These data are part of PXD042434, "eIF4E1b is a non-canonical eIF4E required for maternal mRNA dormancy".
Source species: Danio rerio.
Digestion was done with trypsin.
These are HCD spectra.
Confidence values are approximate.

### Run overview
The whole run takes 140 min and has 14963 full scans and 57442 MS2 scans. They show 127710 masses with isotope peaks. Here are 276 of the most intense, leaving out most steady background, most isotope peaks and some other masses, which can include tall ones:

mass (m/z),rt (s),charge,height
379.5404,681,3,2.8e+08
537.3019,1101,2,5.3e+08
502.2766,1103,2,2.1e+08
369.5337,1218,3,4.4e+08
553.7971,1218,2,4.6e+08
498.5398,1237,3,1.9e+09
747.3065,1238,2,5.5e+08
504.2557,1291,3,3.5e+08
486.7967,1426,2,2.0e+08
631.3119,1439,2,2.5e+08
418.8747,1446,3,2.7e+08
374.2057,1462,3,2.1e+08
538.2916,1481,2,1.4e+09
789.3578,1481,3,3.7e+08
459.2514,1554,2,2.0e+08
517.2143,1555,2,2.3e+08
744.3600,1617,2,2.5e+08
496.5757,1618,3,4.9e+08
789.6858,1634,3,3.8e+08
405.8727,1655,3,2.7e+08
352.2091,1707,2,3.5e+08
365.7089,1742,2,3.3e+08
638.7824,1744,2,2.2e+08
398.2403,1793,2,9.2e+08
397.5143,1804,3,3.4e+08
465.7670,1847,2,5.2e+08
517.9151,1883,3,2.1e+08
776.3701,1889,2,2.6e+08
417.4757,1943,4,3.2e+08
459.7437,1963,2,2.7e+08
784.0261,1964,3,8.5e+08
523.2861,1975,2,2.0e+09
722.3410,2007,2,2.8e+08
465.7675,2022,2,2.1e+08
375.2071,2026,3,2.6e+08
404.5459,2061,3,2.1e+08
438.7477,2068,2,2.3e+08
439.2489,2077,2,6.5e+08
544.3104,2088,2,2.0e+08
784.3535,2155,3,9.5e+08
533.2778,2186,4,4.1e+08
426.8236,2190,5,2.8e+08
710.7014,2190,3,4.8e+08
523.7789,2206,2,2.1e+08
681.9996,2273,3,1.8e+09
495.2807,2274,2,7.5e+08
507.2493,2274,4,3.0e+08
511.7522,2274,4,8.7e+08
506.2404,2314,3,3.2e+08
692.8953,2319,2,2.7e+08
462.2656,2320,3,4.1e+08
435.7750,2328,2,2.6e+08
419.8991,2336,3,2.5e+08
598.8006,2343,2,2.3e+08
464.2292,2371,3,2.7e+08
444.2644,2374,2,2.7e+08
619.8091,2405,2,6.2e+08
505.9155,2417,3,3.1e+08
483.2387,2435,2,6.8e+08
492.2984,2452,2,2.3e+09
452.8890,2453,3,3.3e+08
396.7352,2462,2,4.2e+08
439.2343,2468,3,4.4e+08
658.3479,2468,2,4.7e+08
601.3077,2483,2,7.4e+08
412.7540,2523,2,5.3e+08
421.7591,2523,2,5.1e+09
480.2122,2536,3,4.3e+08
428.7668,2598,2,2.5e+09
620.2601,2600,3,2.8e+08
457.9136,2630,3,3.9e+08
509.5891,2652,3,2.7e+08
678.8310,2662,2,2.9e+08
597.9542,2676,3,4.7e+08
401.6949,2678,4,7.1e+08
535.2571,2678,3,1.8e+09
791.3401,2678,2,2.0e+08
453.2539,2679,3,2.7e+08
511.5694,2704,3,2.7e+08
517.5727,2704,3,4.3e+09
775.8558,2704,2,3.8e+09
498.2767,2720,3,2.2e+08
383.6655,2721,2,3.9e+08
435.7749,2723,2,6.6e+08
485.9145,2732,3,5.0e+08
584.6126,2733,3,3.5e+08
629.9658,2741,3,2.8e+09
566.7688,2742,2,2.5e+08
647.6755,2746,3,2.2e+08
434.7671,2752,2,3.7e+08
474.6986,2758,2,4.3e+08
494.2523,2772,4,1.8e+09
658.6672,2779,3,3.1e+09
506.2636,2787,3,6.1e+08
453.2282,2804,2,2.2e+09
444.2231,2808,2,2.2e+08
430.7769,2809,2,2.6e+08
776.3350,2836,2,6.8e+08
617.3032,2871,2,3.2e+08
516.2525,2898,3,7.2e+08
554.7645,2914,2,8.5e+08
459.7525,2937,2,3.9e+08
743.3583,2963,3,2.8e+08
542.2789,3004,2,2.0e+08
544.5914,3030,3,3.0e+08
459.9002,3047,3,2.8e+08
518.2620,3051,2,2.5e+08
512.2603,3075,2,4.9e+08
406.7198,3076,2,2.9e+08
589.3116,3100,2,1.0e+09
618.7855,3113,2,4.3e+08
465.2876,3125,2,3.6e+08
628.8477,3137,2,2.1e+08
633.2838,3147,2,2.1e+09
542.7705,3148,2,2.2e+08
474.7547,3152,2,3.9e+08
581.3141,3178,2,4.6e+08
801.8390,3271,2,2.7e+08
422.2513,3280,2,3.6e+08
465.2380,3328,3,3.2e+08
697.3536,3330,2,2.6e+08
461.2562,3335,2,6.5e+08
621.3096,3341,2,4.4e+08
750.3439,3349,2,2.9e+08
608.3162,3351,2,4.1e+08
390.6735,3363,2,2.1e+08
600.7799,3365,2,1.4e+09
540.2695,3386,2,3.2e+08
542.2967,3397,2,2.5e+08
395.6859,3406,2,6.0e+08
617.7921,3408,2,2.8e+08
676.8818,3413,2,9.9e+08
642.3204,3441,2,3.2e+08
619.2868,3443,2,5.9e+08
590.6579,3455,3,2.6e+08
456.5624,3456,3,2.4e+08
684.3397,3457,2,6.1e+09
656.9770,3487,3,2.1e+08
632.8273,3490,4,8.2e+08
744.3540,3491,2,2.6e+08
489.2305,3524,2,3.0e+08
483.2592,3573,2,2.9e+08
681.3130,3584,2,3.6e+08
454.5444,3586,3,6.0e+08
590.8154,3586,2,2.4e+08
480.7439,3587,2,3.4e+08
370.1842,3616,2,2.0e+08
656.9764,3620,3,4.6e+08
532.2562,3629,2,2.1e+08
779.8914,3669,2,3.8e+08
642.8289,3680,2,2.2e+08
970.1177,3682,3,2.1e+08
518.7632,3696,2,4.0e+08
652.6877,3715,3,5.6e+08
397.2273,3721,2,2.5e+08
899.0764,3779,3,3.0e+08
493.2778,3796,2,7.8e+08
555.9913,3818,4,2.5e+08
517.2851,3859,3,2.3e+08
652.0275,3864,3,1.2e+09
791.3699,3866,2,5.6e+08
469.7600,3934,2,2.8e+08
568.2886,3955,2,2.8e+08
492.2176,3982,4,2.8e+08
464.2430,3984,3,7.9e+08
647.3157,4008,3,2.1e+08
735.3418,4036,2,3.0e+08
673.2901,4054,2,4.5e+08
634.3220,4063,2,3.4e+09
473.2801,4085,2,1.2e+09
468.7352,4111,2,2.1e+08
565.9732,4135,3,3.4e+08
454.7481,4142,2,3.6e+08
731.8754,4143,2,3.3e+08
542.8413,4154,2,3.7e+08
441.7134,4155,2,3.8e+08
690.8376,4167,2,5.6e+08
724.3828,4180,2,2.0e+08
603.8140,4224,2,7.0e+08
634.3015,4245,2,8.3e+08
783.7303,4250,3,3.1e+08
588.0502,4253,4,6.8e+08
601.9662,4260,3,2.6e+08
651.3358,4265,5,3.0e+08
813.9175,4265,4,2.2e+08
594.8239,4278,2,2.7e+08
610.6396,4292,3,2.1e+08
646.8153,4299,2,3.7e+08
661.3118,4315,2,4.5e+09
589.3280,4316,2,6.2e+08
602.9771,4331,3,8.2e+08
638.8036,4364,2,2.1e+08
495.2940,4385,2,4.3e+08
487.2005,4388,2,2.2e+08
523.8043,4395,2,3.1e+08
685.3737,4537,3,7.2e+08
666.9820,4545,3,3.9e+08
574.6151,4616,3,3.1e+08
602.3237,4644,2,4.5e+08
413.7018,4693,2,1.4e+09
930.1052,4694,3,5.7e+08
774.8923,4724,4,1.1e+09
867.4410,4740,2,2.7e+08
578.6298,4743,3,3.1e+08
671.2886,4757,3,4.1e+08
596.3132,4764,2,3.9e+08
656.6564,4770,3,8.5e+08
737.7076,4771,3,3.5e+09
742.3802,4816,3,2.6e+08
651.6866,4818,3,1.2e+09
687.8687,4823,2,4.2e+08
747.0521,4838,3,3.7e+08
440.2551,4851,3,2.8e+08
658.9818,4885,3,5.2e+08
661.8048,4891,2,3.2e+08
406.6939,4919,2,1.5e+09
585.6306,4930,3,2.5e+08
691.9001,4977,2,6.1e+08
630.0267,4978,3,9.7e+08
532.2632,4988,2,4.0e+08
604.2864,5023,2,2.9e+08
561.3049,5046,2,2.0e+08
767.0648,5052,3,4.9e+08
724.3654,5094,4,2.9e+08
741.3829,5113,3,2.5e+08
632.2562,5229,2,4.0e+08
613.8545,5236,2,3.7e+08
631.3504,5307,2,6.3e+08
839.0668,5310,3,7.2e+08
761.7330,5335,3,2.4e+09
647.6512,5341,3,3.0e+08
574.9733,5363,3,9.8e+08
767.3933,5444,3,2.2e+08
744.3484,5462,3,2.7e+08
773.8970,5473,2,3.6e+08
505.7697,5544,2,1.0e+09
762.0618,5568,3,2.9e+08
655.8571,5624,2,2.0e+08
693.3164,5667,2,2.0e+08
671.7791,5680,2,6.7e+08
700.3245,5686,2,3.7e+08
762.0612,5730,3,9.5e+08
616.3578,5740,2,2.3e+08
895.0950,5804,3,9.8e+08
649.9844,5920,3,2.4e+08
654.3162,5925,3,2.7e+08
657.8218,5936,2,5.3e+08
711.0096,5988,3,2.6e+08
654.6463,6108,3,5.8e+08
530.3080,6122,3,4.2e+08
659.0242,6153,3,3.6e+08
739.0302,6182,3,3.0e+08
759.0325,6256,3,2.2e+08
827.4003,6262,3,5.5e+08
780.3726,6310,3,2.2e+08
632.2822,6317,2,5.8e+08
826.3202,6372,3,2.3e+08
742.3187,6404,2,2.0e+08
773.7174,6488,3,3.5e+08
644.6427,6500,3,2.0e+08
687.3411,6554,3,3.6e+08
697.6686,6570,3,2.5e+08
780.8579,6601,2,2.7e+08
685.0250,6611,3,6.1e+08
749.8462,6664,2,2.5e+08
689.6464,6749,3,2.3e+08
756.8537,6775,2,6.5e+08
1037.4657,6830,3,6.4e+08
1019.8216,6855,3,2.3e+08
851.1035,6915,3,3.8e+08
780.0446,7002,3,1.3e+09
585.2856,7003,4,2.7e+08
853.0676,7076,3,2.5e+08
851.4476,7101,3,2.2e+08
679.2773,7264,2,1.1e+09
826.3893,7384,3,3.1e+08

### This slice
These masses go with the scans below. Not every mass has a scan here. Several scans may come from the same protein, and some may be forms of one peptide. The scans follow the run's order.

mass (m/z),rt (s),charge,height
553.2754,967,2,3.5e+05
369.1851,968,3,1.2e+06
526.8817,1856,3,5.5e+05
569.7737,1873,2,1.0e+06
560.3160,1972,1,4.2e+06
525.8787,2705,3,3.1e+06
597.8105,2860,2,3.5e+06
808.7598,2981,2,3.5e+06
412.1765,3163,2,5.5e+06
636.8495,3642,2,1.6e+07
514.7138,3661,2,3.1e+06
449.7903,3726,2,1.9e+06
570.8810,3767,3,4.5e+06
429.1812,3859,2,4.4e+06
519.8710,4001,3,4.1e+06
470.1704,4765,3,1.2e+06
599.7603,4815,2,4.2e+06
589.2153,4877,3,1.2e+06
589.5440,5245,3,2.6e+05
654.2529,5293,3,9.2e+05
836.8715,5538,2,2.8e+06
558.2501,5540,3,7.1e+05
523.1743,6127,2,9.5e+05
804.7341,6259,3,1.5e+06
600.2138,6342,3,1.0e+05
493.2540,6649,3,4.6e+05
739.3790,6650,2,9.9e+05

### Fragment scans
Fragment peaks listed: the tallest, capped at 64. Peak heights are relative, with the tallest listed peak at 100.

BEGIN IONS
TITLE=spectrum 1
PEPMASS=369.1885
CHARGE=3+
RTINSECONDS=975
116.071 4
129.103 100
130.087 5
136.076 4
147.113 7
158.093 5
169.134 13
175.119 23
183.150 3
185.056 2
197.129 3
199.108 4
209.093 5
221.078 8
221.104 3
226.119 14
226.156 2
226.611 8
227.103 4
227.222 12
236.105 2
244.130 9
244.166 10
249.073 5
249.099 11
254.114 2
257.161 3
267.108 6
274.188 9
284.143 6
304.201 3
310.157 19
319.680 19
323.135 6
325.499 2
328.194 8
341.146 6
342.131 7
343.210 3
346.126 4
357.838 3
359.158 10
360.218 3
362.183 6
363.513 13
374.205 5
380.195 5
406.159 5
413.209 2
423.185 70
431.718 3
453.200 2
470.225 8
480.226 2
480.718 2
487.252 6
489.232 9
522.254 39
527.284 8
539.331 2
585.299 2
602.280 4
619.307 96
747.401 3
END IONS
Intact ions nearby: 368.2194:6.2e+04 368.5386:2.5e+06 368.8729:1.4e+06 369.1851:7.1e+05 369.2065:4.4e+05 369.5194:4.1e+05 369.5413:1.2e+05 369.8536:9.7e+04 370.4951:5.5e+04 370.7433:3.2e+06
Candidates, best first:
1. KDDKPVC[+45.9877]VR [good, 90%]
From: Four and a half LIM domains protein 1a isoform X1 (fhl1a, A0AC58H5X7)
Annotation: {"y1 +R": 175.119, "y2 +V": 274.188, "y3 +C[+45.9877]": 423.185, "y4 +V": 522.254, "y5 +P": 619.307, "y5^2+": 310.157, "y6 +K": 747.401, "y6^2+": 374.205, "y7^2+ +D": 431.718, "y8^2+ +D": 489.232, "b2 +KD": 244.130, "b3 +D": 359.158, "b4 +K": 487.252, "y1-NH3": 158.093, "y2-NH3": 257.161, "y3-NH3": 406.159, "y5-NH3": 602.280, "y8-H2O^2+": 480.226, "y8-NH3^2+": 480.718, "b2-H2O": 226.119, "b2-NH3": 227.103, "b3-H2O": 341.146, "b3-NH3": 342.131, "b4-NH3": 470.225, "b5-NH3^2+": 284.143, "precursor-NH3^3+": 363.513, "internal PV-CO": 169.134, "internal PV": 197.129, "internal VC[+45.9877]-CO": 221.078, "internal KP": 226.156, "internal VC[+45.9877]": 249.073, "internal PVC[+45.9877]": 346.126}

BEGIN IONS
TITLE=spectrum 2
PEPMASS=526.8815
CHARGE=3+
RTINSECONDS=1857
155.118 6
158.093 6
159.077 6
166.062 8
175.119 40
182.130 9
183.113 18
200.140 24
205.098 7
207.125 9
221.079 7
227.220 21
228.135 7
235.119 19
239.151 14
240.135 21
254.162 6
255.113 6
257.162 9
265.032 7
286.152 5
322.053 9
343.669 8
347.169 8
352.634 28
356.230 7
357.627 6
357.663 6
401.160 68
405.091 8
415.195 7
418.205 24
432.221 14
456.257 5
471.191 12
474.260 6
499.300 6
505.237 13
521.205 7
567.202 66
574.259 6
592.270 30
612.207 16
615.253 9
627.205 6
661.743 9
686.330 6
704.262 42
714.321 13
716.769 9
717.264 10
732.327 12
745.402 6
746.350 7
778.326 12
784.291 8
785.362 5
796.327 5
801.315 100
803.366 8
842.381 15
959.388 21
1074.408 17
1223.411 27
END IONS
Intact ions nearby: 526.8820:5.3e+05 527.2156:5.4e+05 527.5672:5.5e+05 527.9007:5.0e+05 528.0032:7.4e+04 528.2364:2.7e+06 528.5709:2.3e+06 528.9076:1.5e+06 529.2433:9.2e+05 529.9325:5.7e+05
Candidates, best first:
1. KQVC[+45.9877]DGTPHC[+45.9877]QDR [good, 90%]
From: Uncharacterized protein si:dkey-88l16.3 isoform X1 (si:dkey-88l16.3, A0AC58GLH5)
Annotation: {"y1 +R": 175.119, "y3 +QD": 418.205, "y4 +C[+45.9877]": 567.202, "y5 +H": 704.262, "y5^2+": 352.634, "y6 +P": 801.315, "y6^2+": 401.160, "y8 +GT": 959.388, "y9 +D": 1074.408, "y10 +C[+45.9877]": 1223.411, "y10^2+": 612.207, "y11^2+ +V": 661.743, "b2 +KQ": 257.162, "b3 +V": 356.230, "b7": 778.326, "y1-NH3": 158.093, "y6-NH3": 784.291, "y8-H2O^2+": 471.191, "y12-H2O^2+": 716.769, "y12-NH3^2+": 717.264, "b2-H2O": 239.151, "b2-NH3": 240.135, "precursor-NH3^3+": 521.205, "internal GT": 159.077, "internal QV-CO": 200.140, "internal PH-CO": 207.125, "internal QV": 228.135, "internal PH": 235.119, "internal C[+45.9877]D": 265.032, "internal C[+45.9877]DG": 322.053, "internal PHC[+45.9877]QD": 627.205}

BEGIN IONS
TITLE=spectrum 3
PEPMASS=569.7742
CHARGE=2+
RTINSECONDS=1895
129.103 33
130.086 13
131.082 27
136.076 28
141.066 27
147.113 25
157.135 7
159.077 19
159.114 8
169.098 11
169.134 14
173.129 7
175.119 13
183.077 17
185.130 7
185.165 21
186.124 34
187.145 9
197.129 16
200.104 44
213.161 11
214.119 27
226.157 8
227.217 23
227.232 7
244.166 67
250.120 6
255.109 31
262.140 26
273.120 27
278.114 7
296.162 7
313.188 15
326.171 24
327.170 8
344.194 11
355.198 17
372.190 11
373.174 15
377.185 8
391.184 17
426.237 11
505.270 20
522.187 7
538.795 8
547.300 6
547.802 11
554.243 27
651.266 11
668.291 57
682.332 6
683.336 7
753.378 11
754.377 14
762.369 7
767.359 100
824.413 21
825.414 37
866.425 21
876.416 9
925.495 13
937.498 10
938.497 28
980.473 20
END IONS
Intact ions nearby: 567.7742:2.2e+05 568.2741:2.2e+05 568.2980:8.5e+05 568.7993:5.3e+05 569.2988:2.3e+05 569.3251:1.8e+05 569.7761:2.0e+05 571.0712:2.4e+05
Candidates, best first:
1. GTNVVNYEDK [firm, 99%]
From: Four and a half LIM domains protein 1a isoform X1 (fhl1a, A0AC58H5X7)
Annotation: {"y1 +K": 147.113, "y2 +D": 262.140, "y3 +E": 391.184, "y4 +Y": 554.243, "y5 +N": 668.291, "y6 +V": 767.359, "y7 +V": 866.425, "y8 +N": 980.473, "b2 +GT": 159.077, "b3 +N": 273.120, "b4 +V": 372.190, "y1-H2O": 129.103, "y1-NH3": 130.086, "y3-H2O": 373.174, "y5-NH3": 651.266, "b2-H2O": 141.066, "b3-H2O": 255.109, "a2": 131.082, "a4": 344.194, "internal NV-CO": 186.124, "internal NV": 214.119, "internal NY-CO": 250.120, "internal NY": 278.114, "internal NVV": 313.188, "internal VNY": 377.185, "internal NYED": 522.187, "imm. Y": 136.076}

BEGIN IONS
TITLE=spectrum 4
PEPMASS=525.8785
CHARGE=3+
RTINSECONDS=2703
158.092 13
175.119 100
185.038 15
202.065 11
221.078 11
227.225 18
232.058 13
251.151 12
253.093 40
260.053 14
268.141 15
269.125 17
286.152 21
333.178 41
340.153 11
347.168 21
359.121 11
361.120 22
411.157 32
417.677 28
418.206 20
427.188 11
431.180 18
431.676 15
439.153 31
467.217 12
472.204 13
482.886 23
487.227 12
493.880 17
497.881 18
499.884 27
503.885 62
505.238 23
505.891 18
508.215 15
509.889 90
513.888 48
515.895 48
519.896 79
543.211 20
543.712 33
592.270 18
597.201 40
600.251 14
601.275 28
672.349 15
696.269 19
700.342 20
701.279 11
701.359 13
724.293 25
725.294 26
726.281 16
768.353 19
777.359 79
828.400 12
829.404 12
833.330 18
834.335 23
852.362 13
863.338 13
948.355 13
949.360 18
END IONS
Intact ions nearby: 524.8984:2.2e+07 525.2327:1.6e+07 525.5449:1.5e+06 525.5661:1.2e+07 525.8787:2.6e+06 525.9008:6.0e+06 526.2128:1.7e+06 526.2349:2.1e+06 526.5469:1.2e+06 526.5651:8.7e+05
Candidates, best first:
1. QC[+45.9877]VLHDHVC[+45.9877]DGEK isolated at M+1 [good, 85%]
2. another sequence or form [speculative, 15%]
From: Uncharacterized protein si:dkey-88l16.3 isoform X1 (si:dkey-88l16.3, A0AC58GLH5)
Annotation: {"y3 +GEK": 333.178, "y5 +C[+45.9877]D": 597.201, "y6 +V": 696.269, "y7 +H": 833.330, "y8 +D": 948.355, "y9^2+ +H": 543.211, "y4-NH3": 431.180, "b2-H2O": 260.053, "b3-H2O": 359.121, "b4-H2O": 472.204, "b6-H2O": 724.293, "y9^2+ iso1": 543.712, "b6-H2O iso1": 725.294, "y7 iso1": 834.335, "y8 iso1": 949.360}

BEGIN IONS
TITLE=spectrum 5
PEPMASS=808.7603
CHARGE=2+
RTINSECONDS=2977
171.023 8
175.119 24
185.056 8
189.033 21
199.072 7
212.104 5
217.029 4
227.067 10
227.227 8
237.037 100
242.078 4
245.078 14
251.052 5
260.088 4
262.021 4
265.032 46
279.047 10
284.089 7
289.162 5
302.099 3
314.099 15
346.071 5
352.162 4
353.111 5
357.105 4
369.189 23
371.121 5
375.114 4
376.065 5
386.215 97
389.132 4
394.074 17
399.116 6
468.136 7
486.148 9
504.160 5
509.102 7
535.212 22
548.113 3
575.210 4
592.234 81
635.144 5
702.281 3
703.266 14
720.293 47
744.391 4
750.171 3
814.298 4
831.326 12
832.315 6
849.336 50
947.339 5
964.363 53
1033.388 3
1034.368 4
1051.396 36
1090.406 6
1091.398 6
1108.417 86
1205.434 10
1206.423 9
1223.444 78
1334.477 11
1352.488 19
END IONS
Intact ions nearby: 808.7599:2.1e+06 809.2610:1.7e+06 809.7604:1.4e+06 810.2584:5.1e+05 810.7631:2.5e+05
Candidates, best first:
1. DC[+45.9877]EDGSDEQGC[+45.9877]PNR [good, 90%]
From: Uncharacterized protein si:dkey-88l16.3 isoform X1 (si:dkey-88l16.3, A0AC58GLH5)
Annotation: {"y1 +R": 175.119, "y2 +N": 289.162, "y3 +P": 386.215, "y4 +C[+45.9877]": 535.212, "y5 +G": 592.234, "y6 +Q": 720.293, "y7 +E": 849.336, "y8 +D": 964.363, "y9 +S": 1051.396, "y10 +G": 1108.417, "y11 +D": 1223.444, "y12 +E": 1352.488, "b2 +DC[+45.9877]": 265.032, "b3 +E": 394.074, "b4 +D": 509.102, "y3-NH3": 369.189, "y5-NH3": 575.210, "y6-NH3": 703.266, "y7-H2O": 831.326, "y7-NH3": 832.315, "y8-NH3": 947.339, "y9-H2O": 1033.388, "y9-NH3": 1034.368, "y10-H2O": 1090.406, "y10-NH3": 1091.398, "y11-H2O": 1205.434, "y11-NH3": 1206.423, "y12-H2O": 1334.477, "b3-H2O": 376.065, "b5-H2O": 548.113, "b6-H2O": 635.144, "b7-H2O": 750.171, "a2": 237.037, "internal PN": 212.104, "internal ED-H2O": 227.067, "internal DGS-H2O": 242.078, "internal ED": 245.078, "internal C[+45.9877]E-CO": 251.052, "internal DGS": 260.088, "internal C[+45.9877]E": 279.047, "internal EDG-H2O": 284.089, "internal EDG": 302.099, "internal DGSD": 375.114, "internal EDGS": 389.132}

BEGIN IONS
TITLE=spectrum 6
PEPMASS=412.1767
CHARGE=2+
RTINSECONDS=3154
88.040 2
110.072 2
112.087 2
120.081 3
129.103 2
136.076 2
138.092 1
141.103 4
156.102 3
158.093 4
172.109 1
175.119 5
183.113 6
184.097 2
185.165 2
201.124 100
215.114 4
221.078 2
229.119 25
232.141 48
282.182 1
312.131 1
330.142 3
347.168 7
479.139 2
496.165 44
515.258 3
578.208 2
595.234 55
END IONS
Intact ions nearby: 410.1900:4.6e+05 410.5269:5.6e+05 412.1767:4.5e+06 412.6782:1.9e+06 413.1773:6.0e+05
Candidates, best first:
1. DLVC[+45.9877]DGR [good, 90%]
From: Uncharacterized protein si:dkey-88l16.3 isoform X1 (si:dkey-88l16.3, A0AC58GLH5)
Annotation: {"y1 +R": 175.119, "y2 +G": 232.141, "y3 +D": 347.168, "y4 +C[+45.9877]": 496.165, "y5 +V": 595.234, "b2 +DL": 229.119, "y1-NH3": 158.093, "y2-NH3": 215.114, "y3-NH3": 330.142, "y4-NH3": 479.139, "y5-NH3": 578.208, "a1": 88.040, "a2": 201.124, "imm. R-NH3": 112.087}

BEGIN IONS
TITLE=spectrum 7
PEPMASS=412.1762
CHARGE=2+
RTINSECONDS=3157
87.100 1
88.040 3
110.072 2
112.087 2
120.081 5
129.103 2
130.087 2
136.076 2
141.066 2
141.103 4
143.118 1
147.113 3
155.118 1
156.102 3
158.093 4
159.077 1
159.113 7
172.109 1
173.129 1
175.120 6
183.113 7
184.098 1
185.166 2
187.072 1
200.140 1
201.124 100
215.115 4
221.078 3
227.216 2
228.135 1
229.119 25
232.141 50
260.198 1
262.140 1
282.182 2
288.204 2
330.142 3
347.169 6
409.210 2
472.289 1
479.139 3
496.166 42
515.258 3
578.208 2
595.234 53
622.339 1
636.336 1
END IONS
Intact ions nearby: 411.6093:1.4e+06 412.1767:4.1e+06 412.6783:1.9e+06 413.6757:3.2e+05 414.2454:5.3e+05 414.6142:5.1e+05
The same precursor as scan 6 and at about the same time. The peaks in common include scan 6's b2, y1, y2, y3, y4 and y5.
Candidates, best first:
1. DLVC[+45.9877]DGR [good, 90%]
From: Uncharacterized protein si:dkey-88l16.3 isoform X1 (si:dkey-88l16.3, A0AC58GLH5)
Annotation: {"y1 +R": 175.120, "y2 +G": 232.141, "y3 +D": 347.169, "y4 +C[+45.9877]": 496.166, "y5 +V": 595.234, "b2 +DL": 229.119, "y1-NH3": 158.093, "y2-NH3": 215.115, "y3-NH3": 330.142, "y4-NH3": 479.139, "y5-NH3": 578.208, "a1": 88.040, "a2": 201.124, "imm. R-NH3": 112.087}

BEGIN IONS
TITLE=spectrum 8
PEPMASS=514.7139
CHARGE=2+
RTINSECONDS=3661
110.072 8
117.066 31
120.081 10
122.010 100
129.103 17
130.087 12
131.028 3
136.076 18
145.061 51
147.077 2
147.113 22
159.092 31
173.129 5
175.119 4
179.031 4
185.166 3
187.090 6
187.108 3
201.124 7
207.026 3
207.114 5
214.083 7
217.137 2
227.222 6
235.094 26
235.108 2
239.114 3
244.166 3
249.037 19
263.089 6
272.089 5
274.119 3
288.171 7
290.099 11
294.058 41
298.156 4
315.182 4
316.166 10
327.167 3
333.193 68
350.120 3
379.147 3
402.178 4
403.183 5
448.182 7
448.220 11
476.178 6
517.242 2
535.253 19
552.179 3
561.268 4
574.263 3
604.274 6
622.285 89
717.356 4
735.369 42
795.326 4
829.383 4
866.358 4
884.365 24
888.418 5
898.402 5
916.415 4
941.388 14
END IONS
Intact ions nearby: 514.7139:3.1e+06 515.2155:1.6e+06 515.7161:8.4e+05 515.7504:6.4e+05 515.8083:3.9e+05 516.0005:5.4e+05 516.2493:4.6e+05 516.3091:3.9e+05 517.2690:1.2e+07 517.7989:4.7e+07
Candidates, best first:
1. SGC[+45.9877]LSSDWK [good, 90%]
From: Uncharacterized protein si:dkey-88l16.3 isoform X1 (si:dkey-88l16.3, A0AC58GLH5)
Annotation: {"y1 +K": 147.113, "y2 +W": 333.193, "y3 +D": 448.220, "y4 +S": 535.253, "y5 +S": 622.285, "y6 +L": 735.369, "y7 +C[+45.9877]": 884.365, "y8 +G": 941.388, "b2 +SG": 145.061, "b3 +C[+45.9877]": 294.058, "y1-H2O": 129.103, "y1-NH3": 130.087, "y2-H2O": 315.182, "y2-NH3": 316.166, "y4-H2O": 517.242, "y5-H2O": 604.274, "y6-H2O": 717.356, "y7-H2O": 866.358, "a2": 117.066, "internal LS-CO": 173.129, "internal GC[+45.9877]-CO": 179.031, "internal LS": 201.124, "internal GC[+45.9877]": 207.026, "internal C[+45.9877]L-CO": 235.094, "internal C[+45.9877]L": 263.089, "internal SSD-H2O": 272.089, "internal SSD": 290.099, "internal C[+45.9877]LS": 350.120, "internal LSSD": 403.183, "internal SSDW": 476.178, "imm. W": 159.092}

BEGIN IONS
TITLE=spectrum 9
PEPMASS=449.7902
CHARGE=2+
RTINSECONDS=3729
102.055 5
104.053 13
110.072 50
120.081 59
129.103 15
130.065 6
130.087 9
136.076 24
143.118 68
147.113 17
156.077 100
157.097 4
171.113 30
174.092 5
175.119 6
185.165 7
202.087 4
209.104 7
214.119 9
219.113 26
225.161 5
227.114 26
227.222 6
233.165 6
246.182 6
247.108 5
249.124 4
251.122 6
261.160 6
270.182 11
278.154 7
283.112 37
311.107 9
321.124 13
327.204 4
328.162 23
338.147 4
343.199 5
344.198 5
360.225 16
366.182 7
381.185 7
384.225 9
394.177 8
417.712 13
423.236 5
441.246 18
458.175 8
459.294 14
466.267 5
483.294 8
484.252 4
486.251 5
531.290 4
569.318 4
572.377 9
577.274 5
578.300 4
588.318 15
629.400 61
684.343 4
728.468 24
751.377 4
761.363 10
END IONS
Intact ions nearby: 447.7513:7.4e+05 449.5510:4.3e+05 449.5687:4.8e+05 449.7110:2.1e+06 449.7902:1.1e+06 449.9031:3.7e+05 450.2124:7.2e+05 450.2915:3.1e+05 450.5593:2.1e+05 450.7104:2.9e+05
Candidates, best first:
1. GLVGLVNVK [firm, 99%]
From: Uncharacterized protein si:dkey-88l16.3 isoform X1 (si:dkey-88l16.3, A0AC58GLH5)
Annotation: {"y1 +K": 147.113, "y2 +V": 246.182, "y3 +N": 360.225, "y4 +V": 459.294, "y5 +L": 572.377, "y6 +G": 629.400, "y7 +V": 728.468, "b2 +GL": 171.113, "b3 +V": 270.182, "b4 +G": 327.204, "y1-H2O": 129.103, "y1-NH3": 130.087, "y3-NH3": 343.199, "a2": 143.118, "internal GLVN": 384.225}

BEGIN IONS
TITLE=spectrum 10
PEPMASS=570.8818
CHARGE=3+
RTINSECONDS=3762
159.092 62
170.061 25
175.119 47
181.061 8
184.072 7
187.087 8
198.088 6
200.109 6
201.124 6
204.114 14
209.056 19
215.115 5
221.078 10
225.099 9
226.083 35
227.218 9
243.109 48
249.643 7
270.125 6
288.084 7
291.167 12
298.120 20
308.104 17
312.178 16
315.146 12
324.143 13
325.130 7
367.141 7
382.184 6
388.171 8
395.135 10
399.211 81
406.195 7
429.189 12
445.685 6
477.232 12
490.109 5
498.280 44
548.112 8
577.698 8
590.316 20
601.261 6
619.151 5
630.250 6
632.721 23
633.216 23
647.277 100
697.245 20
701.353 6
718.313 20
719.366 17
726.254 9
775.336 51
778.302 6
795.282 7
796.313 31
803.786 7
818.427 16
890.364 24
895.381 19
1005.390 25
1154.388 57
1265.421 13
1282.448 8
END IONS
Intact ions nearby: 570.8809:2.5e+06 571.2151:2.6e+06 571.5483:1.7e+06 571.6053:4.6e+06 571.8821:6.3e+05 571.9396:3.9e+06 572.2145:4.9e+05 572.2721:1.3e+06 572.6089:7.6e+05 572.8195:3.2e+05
Candidates, best first:
1. NQWQC[+45.9877]DDGAC[+45.9877]VSHR [good, 90%]
From: Uncharacterized protein si:dkey-88l16.3 isoform X1 (si:dkey-88l16.3, A0AC58GLH5)
Annotation: {"y1 +R": 175.119, "y2 +H": 312.178, "y3 +S": 399.211, "y3^2+": 200.109, "y4 +V": 498.280, "y4^2+": 249.643, "y5 +C[+45.9877]": 647.277, "y5^2+": 324.143, "y6 +A": 718.313, "y7 +G": 775.336, "y7^2+": 388.171, "y8 +D": 890.364, "y8^2+": 445.685, "y9 +D": 1005.390, "y10 +C[+45.9877]": 1154.388, "y10^2+": 577.698, "y11 +Q": 1282.448, "b2 +NQ": 243.109, "b3 +W": 429.189, "y3-NH3": 382.184, "y5-NH3": 630.250, "y11-NH3": 1265.421, "y11-H2O^2+": 632.721, "y11-NH3^2+": 633.216, "y12-NH3^2+": 726.254, "b2-H2O": 225.099, "b2-NH3": 226.083, "a2": 215.115, "internal DDG": 288.084, "internal QW": 315.146, "imm. W": 159.092}

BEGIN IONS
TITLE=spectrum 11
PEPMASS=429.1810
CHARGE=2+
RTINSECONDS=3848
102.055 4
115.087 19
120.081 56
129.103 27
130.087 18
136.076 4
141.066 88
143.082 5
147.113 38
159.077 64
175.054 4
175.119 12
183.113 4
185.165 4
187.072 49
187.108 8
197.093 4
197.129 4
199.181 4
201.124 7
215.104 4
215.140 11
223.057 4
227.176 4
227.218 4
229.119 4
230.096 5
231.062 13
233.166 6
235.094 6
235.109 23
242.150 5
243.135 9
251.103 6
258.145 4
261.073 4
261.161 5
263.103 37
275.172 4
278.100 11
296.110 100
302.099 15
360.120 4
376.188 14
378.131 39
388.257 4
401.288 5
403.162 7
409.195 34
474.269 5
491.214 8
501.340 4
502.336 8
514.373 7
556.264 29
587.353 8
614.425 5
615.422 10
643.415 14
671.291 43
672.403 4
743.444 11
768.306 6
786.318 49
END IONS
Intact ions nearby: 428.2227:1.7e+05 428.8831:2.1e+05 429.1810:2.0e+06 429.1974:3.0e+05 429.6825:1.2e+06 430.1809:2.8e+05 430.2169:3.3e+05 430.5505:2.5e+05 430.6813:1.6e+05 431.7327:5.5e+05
Candidates, best first:
1. ADDFLC[+45.9877]K [good, 90%]
From: Uncharacterized protein si:dkey-88l16.3 isoform X1 (si:dkey-88l16.3, A0AC58GLH5)
Annotation: {"y1 +K": 147.113, "y2 +C[+45.9877]": 296.110, "y3 +L": 409.195, "y4 +F": 556.264, "y5 +D": 671.291, "y6 +D": 786.318, "b2 +AD": 187.072, "b3 +D": 302.099, "y1-H2O": 129.103, "y1-NH3": 130.087, "y2-H2O": 278.100, "y6-H2O": 768.306, "a2": 159.077, "internal DD": 231.062, "internal FL-CO": 233.166, "internal DF-CO": 235.109, "internal FL": 261.161, "internal DF": 263.103, "internal DFL": 376.188, "internal DDF": 378.131, "internal DDFL": 491.214, "imm. F": 120.081}

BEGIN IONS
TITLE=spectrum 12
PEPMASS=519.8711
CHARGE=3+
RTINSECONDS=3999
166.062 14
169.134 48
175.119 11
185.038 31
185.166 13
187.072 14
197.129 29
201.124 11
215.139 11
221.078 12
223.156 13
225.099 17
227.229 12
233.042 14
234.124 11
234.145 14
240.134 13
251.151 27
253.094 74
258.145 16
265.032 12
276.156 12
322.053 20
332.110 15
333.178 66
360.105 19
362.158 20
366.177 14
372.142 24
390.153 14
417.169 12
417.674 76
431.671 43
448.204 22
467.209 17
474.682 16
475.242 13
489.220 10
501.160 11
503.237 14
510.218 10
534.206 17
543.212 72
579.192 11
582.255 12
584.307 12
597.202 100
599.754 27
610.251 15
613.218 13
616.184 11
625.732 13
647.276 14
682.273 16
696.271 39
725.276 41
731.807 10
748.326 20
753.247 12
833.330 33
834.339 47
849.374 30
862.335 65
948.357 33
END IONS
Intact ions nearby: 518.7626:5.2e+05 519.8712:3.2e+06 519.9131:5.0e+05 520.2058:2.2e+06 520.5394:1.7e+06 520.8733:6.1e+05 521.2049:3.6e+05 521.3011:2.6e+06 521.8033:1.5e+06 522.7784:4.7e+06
Candidates, best first:
1. [-17.0265]-QC[+45.9877]VLHDHVC[+45.9877]DGEK [good, 90%]
From: Uncharacterized protein si:dkey-88l16.3 isoform X1 (si:dkey-88l16.3, A0AC58GLH5)
Annotation: {"y2 +EK": 276.156, "y3 +G": 333.178, "y4 +D": 448.204, "y5 +C[+45.9877]": 597.202, "y6 +V": 696.271, "y7 +H": 833.330, "y7^2+": 417.169, "y8 +D": 948.357, "y8^2+": 474.682, "y9^2+ +H": 543.212, "y10^2+ +L": 599.754, "b3 +[-17.0265]-QC[+45.9877]V": 360.105, "b5 +LH": 610.251, "b6 +D": 725.276, "b7 +H": 862.335, "b7^2+": 431.671, "b10^2+ +VC[+45.9877]D": 613.218, "y2-H2O": 258.145, "y5-H2O": 579.192, "y9-H2O^2+": 534.206, "a2": 233.042, "a3": 332.110, "a5": 582.255, "a7": 834.339, "internal GE": 187.072, "internal LH-CO": 223.156, "internal HD-CO": 225.099, "internal LH": 251.151, "internal HD": 253.094, "internal C[+45.9877]D": 265.032, "internal C[+45.9877]DG": 322.053, "internal C[+45.9877]VL": 362.158, "internal LHD": 366.177, "internal HDH": 390.153, "internal HDHV": 489.220, "internal DHVC[+45.9877]": 501.160, "internal LHDH": 503.237}

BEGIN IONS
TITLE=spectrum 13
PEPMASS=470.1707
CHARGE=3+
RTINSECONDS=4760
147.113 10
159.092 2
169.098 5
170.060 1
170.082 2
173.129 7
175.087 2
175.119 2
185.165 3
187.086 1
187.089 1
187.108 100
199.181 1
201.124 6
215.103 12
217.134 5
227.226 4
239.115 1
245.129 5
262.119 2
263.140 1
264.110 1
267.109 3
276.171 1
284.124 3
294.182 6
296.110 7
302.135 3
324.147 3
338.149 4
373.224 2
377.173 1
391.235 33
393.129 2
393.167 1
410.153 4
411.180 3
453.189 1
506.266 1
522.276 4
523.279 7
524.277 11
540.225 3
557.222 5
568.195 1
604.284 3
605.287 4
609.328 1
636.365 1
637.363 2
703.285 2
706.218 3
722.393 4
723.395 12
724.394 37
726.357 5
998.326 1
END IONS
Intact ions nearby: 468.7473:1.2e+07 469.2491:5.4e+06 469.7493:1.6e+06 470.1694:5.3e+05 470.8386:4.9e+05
Candidates, best first:
1. SWHEYC[+45.9877]FNC[+45.9877]K [good, 90%]
From: Four and a half LIM domains protein 1a isoform X1 (fhl1a, A0AC58H5X7)
Annotation: {"y1 +K": 147.113, "y2 +C[+45.9877]": 296.110, "y3 +N": 410.153, "y4 +F": 557.222, "y5 +C[+45.9877]": 706.218, "y7 +EY": 998.326, "y8^2+ +H": 568.195, "b3 +SWH": 411.180, "b4 +E": 540.225, "b5 +Y": 703.285, "y3-NH3": 393.129, "b3-H2O": 393.167, "imm. W": 159.092}

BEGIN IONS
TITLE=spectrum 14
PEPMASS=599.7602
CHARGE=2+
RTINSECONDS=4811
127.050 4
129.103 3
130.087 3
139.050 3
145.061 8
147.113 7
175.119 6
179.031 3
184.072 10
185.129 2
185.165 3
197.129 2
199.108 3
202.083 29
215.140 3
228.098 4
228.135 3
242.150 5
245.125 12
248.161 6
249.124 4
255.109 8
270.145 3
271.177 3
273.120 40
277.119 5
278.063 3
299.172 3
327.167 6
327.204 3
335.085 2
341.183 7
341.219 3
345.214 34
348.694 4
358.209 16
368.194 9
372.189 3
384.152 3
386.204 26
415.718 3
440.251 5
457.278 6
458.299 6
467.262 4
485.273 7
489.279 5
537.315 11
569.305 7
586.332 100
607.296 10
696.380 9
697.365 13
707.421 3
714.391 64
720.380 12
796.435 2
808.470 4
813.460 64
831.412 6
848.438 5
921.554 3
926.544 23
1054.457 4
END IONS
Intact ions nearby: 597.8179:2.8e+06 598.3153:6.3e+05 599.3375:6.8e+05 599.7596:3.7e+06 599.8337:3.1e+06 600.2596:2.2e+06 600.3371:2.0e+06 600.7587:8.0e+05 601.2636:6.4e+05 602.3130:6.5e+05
Candidates, best first:
1. GSGC[+45.9877]QLC[+45.9877]LPTK [good, 90%]
From: Uncharacterized protein si:dkey-88l16.3 isoform X1 (si:dkey-88l16.3, A0AC58GLH5)
Annotation: {"y1 +K": 147.113, "y2 +T": 248.161, "y3 +P": 345.214, "y4 +L": 458.299, "y5 +C[+45.9877]": 607.296, "y6 +L": 720.380, "y7 +Q": 848.438, "y9 +GC[+45.9877]": 1054.457, "b2 +GS": 145.061, "b3 +G": 202.083, "y1-H2O": 129.103, "y1-NH3": 130.087, "y3-H2O": 327.204, "y7-NH3": 831.412, "y7-H2O^2+": 415.718, "b2-H2O": 127.050, "b3-H2O": 184.072, "internal GC[+45.9877]Q": 335.085}

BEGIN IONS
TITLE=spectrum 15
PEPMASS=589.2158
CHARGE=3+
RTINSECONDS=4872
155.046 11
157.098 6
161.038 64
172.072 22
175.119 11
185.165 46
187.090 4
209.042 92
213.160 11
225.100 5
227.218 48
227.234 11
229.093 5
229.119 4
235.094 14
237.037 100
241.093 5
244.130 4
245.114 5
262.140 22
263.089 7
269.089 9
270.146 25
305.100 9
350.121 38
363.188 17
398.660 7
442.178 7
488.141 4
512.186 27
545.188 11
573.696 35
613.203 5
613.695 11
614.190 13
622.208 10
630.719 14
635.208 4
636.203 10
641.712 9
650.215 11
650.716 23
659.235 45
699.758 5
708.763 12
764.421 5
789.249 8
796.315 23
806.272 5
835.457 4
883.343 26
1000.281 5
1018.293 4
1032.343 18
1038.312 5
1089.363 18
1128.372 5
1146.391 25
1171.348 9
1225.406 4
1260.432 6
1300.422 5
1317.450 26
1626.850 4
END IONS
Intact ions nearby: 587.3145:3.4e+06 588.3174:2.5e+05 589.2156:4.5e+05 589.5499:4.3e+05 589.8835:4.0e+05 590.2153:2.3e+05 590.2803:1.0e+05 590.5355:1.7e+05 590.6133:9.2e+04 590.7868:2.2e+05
Candidates, best first:
1. SC[+45.9877]LVGNGGC[+45.9877]SHFC[+45.9877]TDK [good, 90%]
From: Uncharacterized protein si:dkey-88l16.3 isoform X1 (si:dkey-88l16.3, A0AC58GLH5)
Annotation: {"y2 +DK": 262.140, "y3 +T": 363.188, "y4 +C[+45.9877]": 512.186, "y6 +HF": 796.315, "y6^2+": 398.660, "y7 +S": 883.343, "y7^2+": 442.178, "y8 +C[+45.9877]": 1032.343, "y9 +G": 1089.363, "y9^2+": 545.188, "y10 +G": 1146.391, "y10^2+": 573.696, "y11 +N": 1260.432, "y11^2+": 630.719, "y12 +G": 1317.450, "y12^2+": 659.235, "y13^2+ +V": 708.763, "b2 +SC[+45.9877]": 237.037, "b3 +L": 350.121, "y2-H2O": 244.130, "y2-NH3": 245.114, "y10-H2O": 1128.372, "y11-NH3^2+": 622.208, "y12-NH3": 1300.422, "y12-NH3^2+": 650.716, "y13-H2O^2+": 699.758, "a2": 209.042, "internal VG": 157.098, "internal GN": 172.072, "internal LV-CO": 185.165, "internal LV": 213.160, "internal SH": 225.100, "internal GNG": 229.093, "internal C[+45.9877]L-CO": 235.094, "internal C[+45.9877]L": 263.089}

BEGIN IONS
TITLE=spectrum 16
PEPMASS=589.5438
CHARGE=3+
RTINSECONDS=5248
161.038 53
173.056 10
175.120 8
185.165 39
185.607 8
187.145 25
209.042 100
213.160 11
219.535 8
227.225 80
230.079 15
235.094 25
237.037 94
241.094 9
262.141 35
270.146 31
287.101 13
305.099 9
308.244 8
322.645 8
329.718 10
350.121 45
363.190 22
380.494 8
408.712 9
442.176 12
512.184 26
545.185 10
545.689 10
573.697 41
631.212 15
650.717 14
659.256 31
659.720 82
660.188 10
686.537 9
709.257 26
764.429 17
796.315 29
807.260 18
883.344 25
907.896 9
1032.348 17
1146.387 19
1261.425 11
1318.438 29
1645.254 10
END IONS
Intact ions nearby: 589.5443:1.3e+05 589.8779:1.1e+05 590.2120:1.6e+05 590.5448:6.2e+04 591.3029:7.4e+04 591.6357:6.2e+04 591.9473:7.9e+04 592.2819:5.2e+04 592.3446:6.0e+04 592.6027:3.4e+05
Against scan 15, the neutral mass is about 0.98 Da heavier. The peaks in common include that scan's y4, y6, y7, y7^2+, y8, y9^2+, y10 and y10^2+. Moved by the same mass, divided by the ion's charge: scan 15's y11 to 1261.425, y11^2+ to 631.212, y12 to 1318.438, y12^2+ to 659.720, y13^2+ to 709.257.
Candidates, best first:
1. SC[+45.9877]LVGN[+0.9840]GGC[+45.9877]SHFC[+45.9877]TDK [good, 90%]
From: Uncharacterized protein si:dkey-88l16.3 isoform X1 (si:dkey-88l16.3, A0AC58GLH5)
Annotation: {"y2 +DK": 262.141, "y3 +T": 363.190, "y4 +C[+45.9877]": 512.184, "y5 +F": 659.256, "y6 +H": 796.315, "y7 +S": 883.344, "y7^2+": 442.176, "y8 +C[+45.9877]": 1032.348, "y9^2+ +G": 545.185, "y10 +G": 1146.387, "y10^2+": 573.697, "y11 +N[+0.9840]": 1261.425, "y11^2+": 631.212, "y12 +G": 1318.438, "y12^2+": 659.720, "y13^2+ +V": 709.257, "b2 +SC[+45.9877]": 237.037, "b3 +L": 350.121, "y12-H2O^2+": 650.717, "b11-H2O^2+": 545.689, "a2": 209.042, "internal GN[+0.9840]": 173.056, "internal LV-CO": 185.165, "internal LV": 213.160, "internal GN[+0.9840]G": 230.079, "internal GN[+0.9840]GG": 287.101}

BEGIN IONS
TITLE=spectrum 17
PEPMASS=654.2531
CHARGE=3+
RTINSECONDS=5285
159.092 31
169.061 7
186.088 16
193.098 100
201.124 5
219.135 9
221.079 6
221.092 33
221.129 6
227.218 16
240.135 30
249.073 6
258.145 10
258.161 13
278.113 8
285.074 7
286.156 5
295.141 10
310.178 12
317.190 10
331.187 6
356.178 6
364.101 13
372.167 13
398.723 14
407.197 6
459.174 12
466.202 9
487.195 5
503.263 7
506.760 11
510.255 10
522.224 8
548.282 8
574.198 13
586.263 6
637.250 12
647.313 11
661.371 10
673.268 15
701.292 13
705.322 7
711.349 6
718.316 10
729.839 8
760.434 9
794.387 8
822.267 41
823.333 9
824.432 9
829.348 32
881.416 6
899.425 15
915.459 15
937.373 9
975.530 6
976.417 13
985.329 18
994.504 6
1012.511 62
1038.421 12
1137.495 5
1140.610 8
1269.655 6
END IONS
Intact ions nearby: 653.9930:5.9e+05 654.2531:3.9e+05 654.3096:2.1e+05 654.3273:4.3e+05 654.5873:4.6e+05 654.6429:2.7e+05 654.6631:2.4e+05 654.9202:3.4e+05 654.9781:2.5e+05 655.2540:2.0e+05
Candidates, best first:
1. FTAHEDQFYC[+45.9877]VDC[+45.9877]YK [good, 90%]
From: Four and a half LIM domains protein 1a isoform X1 (fhl1a, A0AC58H5X7)
Annotation: {"y2 +YK": 310.178, "y3 +C[+45.9877]": 459.174, "y4 +D": 574.198, "y5 +V": 673.268, "y6 +C[+45.9877]": 822.267, "y7 +Y": 985.329, "b5": 586.263, "b6 +D": 701.292, "b7 +Q": 829.348, "b8 +F": 976.417, "a2": 221.129, "internal C[+45.9877]VD": 364.101}
Likely interfering peptide: GYGQWVEKPPISDHFSI (3+), giving y2 219.135, b2 221.092, b3 278.113, y4 503.263, y6 705.322, y8 915.459, y9 1012.511, y10 1140.610, y11 1269.655

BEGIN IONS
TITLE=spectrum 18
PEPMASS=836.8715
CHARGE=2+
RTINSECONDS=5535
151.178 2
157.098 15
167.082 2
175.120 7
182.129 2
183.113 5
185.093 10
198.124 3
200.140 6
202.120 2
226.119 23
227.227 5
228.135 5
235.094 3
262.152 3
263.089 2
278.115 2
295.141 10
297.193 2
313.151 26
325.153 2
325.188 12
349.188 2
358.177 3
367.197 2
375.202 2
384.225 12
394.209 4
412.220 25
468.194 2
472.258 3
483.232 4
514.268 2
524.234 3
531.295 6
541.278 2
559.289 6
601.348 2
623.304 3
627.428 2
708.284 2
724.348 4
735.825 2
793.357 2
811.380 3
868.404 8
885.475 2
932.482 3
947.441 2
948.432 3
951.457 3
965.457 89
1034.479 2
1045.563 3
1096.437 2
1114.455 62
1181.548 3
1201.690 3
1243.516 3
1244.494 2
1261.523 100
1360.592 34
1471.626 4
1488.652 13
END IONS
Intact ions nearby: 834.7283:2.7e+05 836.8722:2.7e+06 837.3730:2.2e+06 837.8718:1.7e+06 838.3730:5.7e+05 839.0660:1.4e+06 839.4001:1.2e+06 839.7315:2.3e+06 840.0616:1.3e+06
Candidates, best first:
1. SPQVFC[+45.9877]PGSTVC[+45.9877]ISR [good, 90%]
From: Uncharacterized protein si:dkey-88l16.3 isoform X1 (si:dkey-88l16.3, A0AC58GLH5)
Annotation: {"y1 +R": 175.120, "y2 +S": 262.152, "y4 +C[+45.9877]I": 524.234, "y5 +V": 623.304, "y6 +T": 724.348, "y7 +S": 811.380, "y8 +G": 868.404, "y9 +P": 965.457, "y9^2+": 483.232, "y10 +C[+45.9877]": 1114.455, "y11 +F": 1261.523, "y12 +V": 1360.592, "y13 +Q": 1488.652, "y14^2+ +P": 793.357, "b2 +SP": 185.093, "b3 +Q": 313.151, "b4 +V": 412.220, "b5 +F": 559.289, "b6 +C[+45.9877]": 708.284, "y9-H2O": 947.441, "y9-NH3": 948.432, "y10-H2O": 1096.437, "y11-H2O": 1243.516, "y11-NH3": 1244.494, "y13-NH3": 1471.626, "y13-H2O^2+": 735.825, "b2-H2O": 167.082, "b3-H2O": 295.141, "b4-H2O": 394.209, "b5-H2O": 541.278, "a2": 157.098, "a4": 384.225, "a5": 531.295, "internal PQ-CO": 198.124, "internal QV-CO": 200.140, "internal PQ": 226.119, "internal QV": 228.135, "internal C[+45.9877]I-CO": 235.094, "internal C[+45.9877]I": 263.089, "internal PQV": 325.188, "internal QVF": 375.202, "internal PQVF": 472.258}

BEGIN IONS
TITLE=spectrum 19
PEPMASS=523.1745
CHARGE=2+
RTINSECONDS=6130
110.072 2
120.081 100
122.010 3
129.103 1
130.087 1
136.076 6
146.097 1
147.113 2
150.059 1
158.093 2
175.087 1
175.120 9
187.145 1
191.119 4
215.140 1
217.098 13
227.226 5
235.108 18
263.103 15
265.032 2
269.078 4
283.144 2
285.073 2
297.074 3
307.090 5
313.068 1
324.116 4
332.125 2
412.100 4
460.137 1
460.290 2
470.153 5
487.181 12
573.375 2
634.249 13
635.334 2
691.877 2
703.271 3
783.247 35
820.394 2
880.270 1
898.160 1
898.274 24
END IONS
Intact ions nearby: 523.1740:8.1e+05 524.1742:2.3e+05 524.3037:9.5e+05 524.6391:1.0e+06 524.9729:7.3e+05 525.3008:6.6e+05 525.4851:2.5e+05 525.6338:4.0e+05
Candidates, best first:
1. FDC[+45.9877]FYC[+45.9877]R [good, 90%]
From: Four and a half LIM domains protein 1a isoform X1 (fhl1a, A0AC58H5X7)
Annotation: {"y1 +R": 175.120, "y2 +C[+45.9877]": 324.116, "y3 +Y": 487.181, "y4 +F": 634.249, "y5 +C[+45.9877]": 783.247, "y6 +D": 898.274, "b2 +FD": 263.103, "b3 +C[+45.9877]": 412.100, "y1-NH3": 158.093, "y2-NH3": 307.090, "y3-NH3": 470.153, "y6-H2O": 880.270, "a2": 235.108, "internal DC[+45.9877]": 265.032, "internal C[+45.9877]F-CO": 269.078, "internal YC[+45.9877]-CO": 285.073, "internal C[+45.9877]F": 297.074, "internal YC[+45.9877]": 313.068, "internal C[+45.9877]FY": 460.137, "imm. F": 120.081, "imm. Y": 136.076}

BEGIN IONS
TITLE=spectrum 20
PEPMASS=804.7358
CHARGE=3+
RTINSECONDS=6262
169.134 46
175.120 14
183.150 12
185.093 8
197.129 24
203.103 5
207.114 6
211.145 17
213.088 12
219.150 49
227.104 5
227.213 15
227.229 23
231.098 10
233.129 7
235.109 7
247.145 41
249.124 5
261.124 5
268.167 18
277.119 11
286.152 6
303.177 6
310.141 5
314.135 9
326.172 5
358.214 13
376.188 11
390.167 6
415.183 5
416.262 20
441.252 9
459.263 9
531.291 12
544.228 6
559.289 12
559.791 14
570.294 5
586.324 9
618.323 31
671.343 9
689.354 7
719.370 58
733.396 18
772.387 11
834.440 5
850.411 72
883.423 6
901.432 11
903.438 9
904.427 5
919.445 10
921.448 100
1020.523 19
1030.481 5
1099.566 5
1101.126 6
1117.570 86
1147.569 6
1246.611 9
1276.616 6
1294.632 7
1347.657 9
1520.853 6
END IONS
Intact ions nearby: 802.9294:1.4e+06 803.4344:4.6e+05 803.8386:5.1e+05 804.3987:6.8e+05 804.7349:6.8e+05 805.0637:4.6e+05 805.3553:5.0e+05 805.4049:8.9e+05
Candidates, best first:
1. VFEPLFTTETEPVAMTSDIQR isolated at M+1 [firm, 99%]
From: Uncharacterized protein si:dkey-88l16.3 isoform X1 (si:dkey-88l16.3, A0AC58GLH5)
Annotation: {"y1 +R": 175.120, "y2 +Q": 303.177, "y3 +I": 416.262, "y4 +D": 531.291, "y5 +S": 618.323, "y6 +T": 719.370, "y7 +M": 850.411, "y8 +A": 921.448, "y9 +V": 1020.523, "y10 +P": 1117.570, "y10^2+": 559.289, "y11 +E": 1246.611, "y12 +T": 1347.657, "b2 +VF": 247.145, "b3 +E": 376.188, "b5 +PL": 586.324, "b6 +F": 733.396, "b7 +T": 834.440, "b11": 1294.632, "y2-NH3": 286.152, "y8-H2O": 903.438, "y8-NH3": 904.427, "y10-H2O": 1099.566, "b10-H2O": 1147.569, "b11-H2O": 1276.616, "a2": 219.150, "internal PV-CO": 169.134, "internal PL-CO": 183.150, "internal TT-H2O": 185.093, "internal PV": 197.129, "internal TT": 203.103, "internal PL": 211.145, "internal TE-H2O": 213.088, "internal EP": 227.104, "internal TE": 231.098, "internal FT": 249.124, "internal PVA": 268.167, "internal FE": 277.119, "internal EPV": 326.172, "internal PLF": 358.214, "internal PLFT": 459.263, "internal PLFTTE": 689.354, "y10^2+ iso1": 559.791}

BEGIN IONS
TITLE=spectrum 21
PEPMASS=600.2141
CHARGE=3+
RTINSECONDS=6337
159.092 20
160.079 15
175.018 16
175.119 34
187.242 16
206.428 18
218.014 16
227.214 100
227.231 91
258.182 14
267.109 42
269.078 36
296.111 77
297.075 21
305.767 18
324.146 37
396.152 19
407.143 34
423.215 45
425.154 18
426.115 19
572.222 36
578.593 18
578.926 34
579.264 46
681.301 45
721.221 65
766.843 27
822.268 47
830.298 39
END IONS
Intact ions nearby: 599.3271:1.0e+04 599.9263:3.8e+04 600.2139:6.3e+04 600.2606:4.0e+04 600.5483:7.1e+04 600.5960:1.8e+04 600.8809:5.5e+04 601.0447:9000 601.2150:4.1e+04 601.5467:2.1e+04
Candidates, best first:
1. VWHEEC[+45.9877]FTC[+45.9877]FEC[+45.9877]K [good, 90%]
From: Four and a half LIM domains protein 1a isoform X1 (fhl1a, A0AC58H5X7)
Annotation: {"y2 +C[+45.9877]K": 296.111, "y3 +E": 425.154, "y4 +F": 572.222, "y5 +C[+45.9877]": 721.221, "y6 +T": 822.268, "b3 +VWH": 423.215, "b5 +EE": 681.301, "b6 +C[+45.9877]": 830.298, "y3-H2O": 407.143, "internal HE": 267.109, "internal C[+45.9877]F-CO": 269.078, "internal C[+45.9877]F": 297.075, "internal WH": 324.146, "internal HEE": 396.152, "internal EC[+45.9877]F": 426.115, "imm. W": 159.092}

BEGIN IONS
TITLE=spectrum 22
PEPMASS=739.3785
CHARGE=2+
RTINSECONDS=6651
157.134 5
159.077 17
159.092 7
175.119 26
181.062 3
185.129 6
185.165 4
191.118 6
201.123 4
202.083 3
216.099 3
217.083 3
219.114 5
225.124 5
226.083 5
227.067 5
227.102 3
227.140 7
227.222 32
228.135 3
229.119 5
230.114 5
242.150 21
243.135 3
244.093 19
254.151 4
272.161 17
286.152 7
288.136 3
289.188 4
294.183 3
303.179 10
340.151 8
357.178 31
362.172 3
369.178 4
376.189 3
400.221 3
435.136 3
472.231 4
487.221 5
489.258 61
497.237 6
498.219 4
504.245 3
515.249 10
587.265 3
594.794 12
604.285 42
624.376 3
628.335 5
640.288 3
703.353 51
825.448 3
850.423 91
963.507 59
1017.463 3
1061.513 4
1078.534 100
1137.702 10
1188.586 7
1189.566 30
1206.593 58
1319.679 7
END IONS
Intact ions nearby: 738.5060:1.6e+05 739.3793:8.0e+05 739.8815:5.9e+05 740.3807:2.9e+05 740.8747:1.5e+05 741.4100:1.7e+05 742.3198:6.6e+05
Candidates, best first:
1. SAIQDLFVDWQR [firm, 99%]
From: Uncharacterized protein si:dkey-88l16.3 isoform X1 (si:dkey-88l16.3, A0AC58GLH5)
Annotation: {"y1 +R": 175.119, "y2 +Q": 303.179, "y3 +W": 489.258, "y4 +D": 604.285, "y5 +V": 703.353, "y6 +F": 850.423, "y7 +L": 963.507, "y8 +D": 1078.534, "y9 +Q": 1206.593, "y10 +I": 1319.679, "b2 +SA": 159.077, "b3 +I": 272.161, "b4 +Q": 400.221, "b5 +D": 515.249, "b6 +L": 628.335, "y2-NH3": 286.152, "y3-NH3": 472.231, "y8-NH3": 1061.513, "y9-H2O": 1188.586, "y9-NH3": 1189.566, "y9-H2O^2+": 594.794, "b3-H2O": 254.151, "b5-H2O": 497.237, "b5-NH3": 498.219, "internal AI-CO": 157.134, "internal AI": 185.129, "internal DL-CO": 201.123, "internal QD-CO": 216.099, "internal DL": 229.119, "internal IQ": 242.150, "internal QD": 244.093, "internal IQD": 357.178, "internal FVD": 362.172, "internal DLF": 376.189, "internal QDLF": 504.245, "imm. W": 159.092}

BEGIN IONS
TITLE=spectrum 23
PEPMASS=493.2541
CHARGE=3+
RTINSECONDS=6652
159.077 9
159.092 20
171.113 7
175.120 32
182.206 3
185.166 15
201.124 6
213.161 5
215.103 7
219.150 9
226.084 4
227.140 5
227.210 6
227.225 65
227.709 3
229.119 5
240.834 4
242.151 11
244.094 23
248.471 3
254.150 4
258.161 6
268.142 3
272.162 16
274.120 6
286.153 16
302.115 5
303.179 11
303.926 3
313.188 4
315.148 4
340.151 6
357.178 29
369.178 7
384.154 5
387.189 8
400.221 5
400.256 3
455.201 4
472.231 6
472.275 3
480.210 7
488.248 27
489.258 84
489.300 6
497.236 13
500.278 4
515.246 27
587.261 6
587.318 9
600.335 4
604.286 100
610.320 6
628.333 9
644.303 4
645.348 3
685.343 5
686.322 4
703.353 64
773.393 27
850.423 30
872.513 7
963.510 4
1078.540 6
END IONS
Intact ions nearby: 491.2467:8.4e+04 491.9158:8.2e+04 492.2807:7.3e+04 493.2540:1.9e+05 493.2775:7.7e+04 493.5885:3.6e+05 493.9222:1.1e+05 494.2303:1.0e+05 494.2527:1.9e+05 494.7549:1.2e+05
The same neutral mass as scan 22, at another charge and at about the same time. Shared peaks include that scan's y1, y2, y3, y4, y5, y6, y7 and y8.
Candidates, best first:
1. SAIQDLFVDWQR [firm, 99%]
From: Uncharacterized protein si:dkey-88l16.3 isoform X1 (si:dkey-88l16.3, A0AC58GLH5)
Annotation: {"y1 +R": 175.120, "y2 +Q": 303.179, "y3 +W": 489.258, "y4 +D": 604.286, "y5 +V": 703.353, "y6 +F": 850.423, "y7 +L": 963.510, "y8 +D": 1078.540, "b2 +SA": 159.077, "b3 +I": 272.162, "b4 +Q": 400.221, "b5 +D": 515.246, "b6 +L": 628.333, "y2-NH3": 286.153, "y3-NH3": 472.231, "y4-NH3": 587.261, "y5-H2O": 685.343, "b3-H2O": 254.150, "b5-H2O": 497.236, "b6-H2O": 610.320, "a6": 600.335, "internal DL-CO": 201.124, "internal VD": 215.103, "internal DL": 229.119, "internal IQ": 242.151, "internal QD": 244.094, "internal DW-CO": 274.120, "internal DW": 302.115, "internal AIQ": 313.188, "internal WQ": 315.148, "internal IQD": 357.178, "imm. W": 159.092}

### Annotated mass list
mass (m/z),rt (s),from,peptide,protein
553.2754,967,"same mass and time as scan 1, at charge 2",KDDKPVC[+45.9877]VR,fhl1a
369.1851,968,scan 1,KDDKPVC[+45.9877]VR,fhl1a
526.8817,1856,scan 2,KQVC[+45.9877]DGTPHC[+45.9877]QDR,si:dkey-88l16.3
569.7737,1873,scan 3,GTNVVNYEDK,fhl1a
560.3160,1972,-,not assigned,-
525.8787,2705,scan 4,QC[+45.9877]VLHDHVC[+45.9877]DGEK isolated at M+1,si:dkey-88l16.3
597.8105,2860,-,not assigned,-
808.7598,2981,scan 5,DC[+45.9877]EDGSDEQGC[+45.9877]PNR,si:dkey-88l16.3
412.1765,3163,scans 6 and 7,DLVC[+45.9877]DGR,si:dkey-88l16.3
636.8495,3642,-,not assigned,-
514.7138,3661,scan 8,SGC[+45.9877]LSSDWK,si:dkey-88l16.3
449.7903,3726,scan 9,GLVGLVNVK,si:dkey-88l16.3
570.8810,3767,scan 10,NQWQC[+45.9877]DDGAC[+45.9877]VSHR,si:dkey-88l16.3
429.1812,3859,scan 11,ADDFLC[+45.9877]K,si:dkey-88l16.3
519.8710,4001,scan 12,[-17.0265]-QC[+45.9877]VLHDHVC[+45.9877]DGEK,si:dkey-88l16.3
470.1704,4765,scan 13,SWHEYC[+45.9877]FNC[+45.9877]K,fhl1a
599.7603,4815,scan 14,GSGC[+45.9877]QLC[+45.9877]LPTK,si:dkey-88l16.3
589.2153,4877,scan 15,SC[+45.9877]LVGNGGC[+45.9877]SHFC[+45.9877]TDK,si:dkey-88l16.3
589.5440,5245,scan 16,SC[+45.9877]LVGN[+0.9840]GGC[+45.9877]SHFC[+45.9877]TDK,si:dkey-88l16.3
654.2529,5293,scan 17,FTAHEDQFYC[+45.9877]VDC[+45.9877]YK,fhl1a
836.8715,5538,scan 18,SPQVFC[+45.9877]PGSTVC[+45.9877]ISR,si:dkey-88l16.3
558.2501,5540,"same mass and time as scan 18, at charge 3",SPQVFC[+45.9877]PGSTVC[+45.9877]ISR,si:dkey-88l16.3
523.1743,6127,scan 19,FDC[+45.9877]FYC[+45.9877]R,fhl1a
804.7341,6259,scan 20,VFEPLFTTETEPVAMTSDIQR isolated at M+1,si:dkey-88l16.3
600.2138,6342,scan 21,VWHEEC[+45.9877]FTC[+45.9877]FEC[+45.9877]K,fhl1a
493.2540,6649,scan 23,SAIQDLFVDWQR,si:dkey-88l16.3
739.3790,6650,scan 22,SAIQDLFVDWQR,si:dkey-88l16.3

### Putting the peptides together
- Scans 1, 3, 13, 17, 19 and 21: 6 peptides of Four and a half LIM domains protein 1a isoform X1 (fhl1a, A0AC58H5X7). These scans cover residues 46-52, 63-71, 163-175, 242-256 and 276-295 of its 322 residues.
- Scans 2, 4, 5, 6, 7, 8, 9, 10, 11, 12, 14, 15, 16, 18, 20, 22 and 23: 13 peptides of Uncharacterized protein si:dkey-88l16.3 isoform X1 (si:dkey-88l16.3, A0AC58GLH5). These scans cover residues 32-45, 104-112, 181-196, 272-280, 283-303, 524-534, 674-685, 826-840, 866-872, 881-887, 926-952 and 970-982 of its 3896 residues.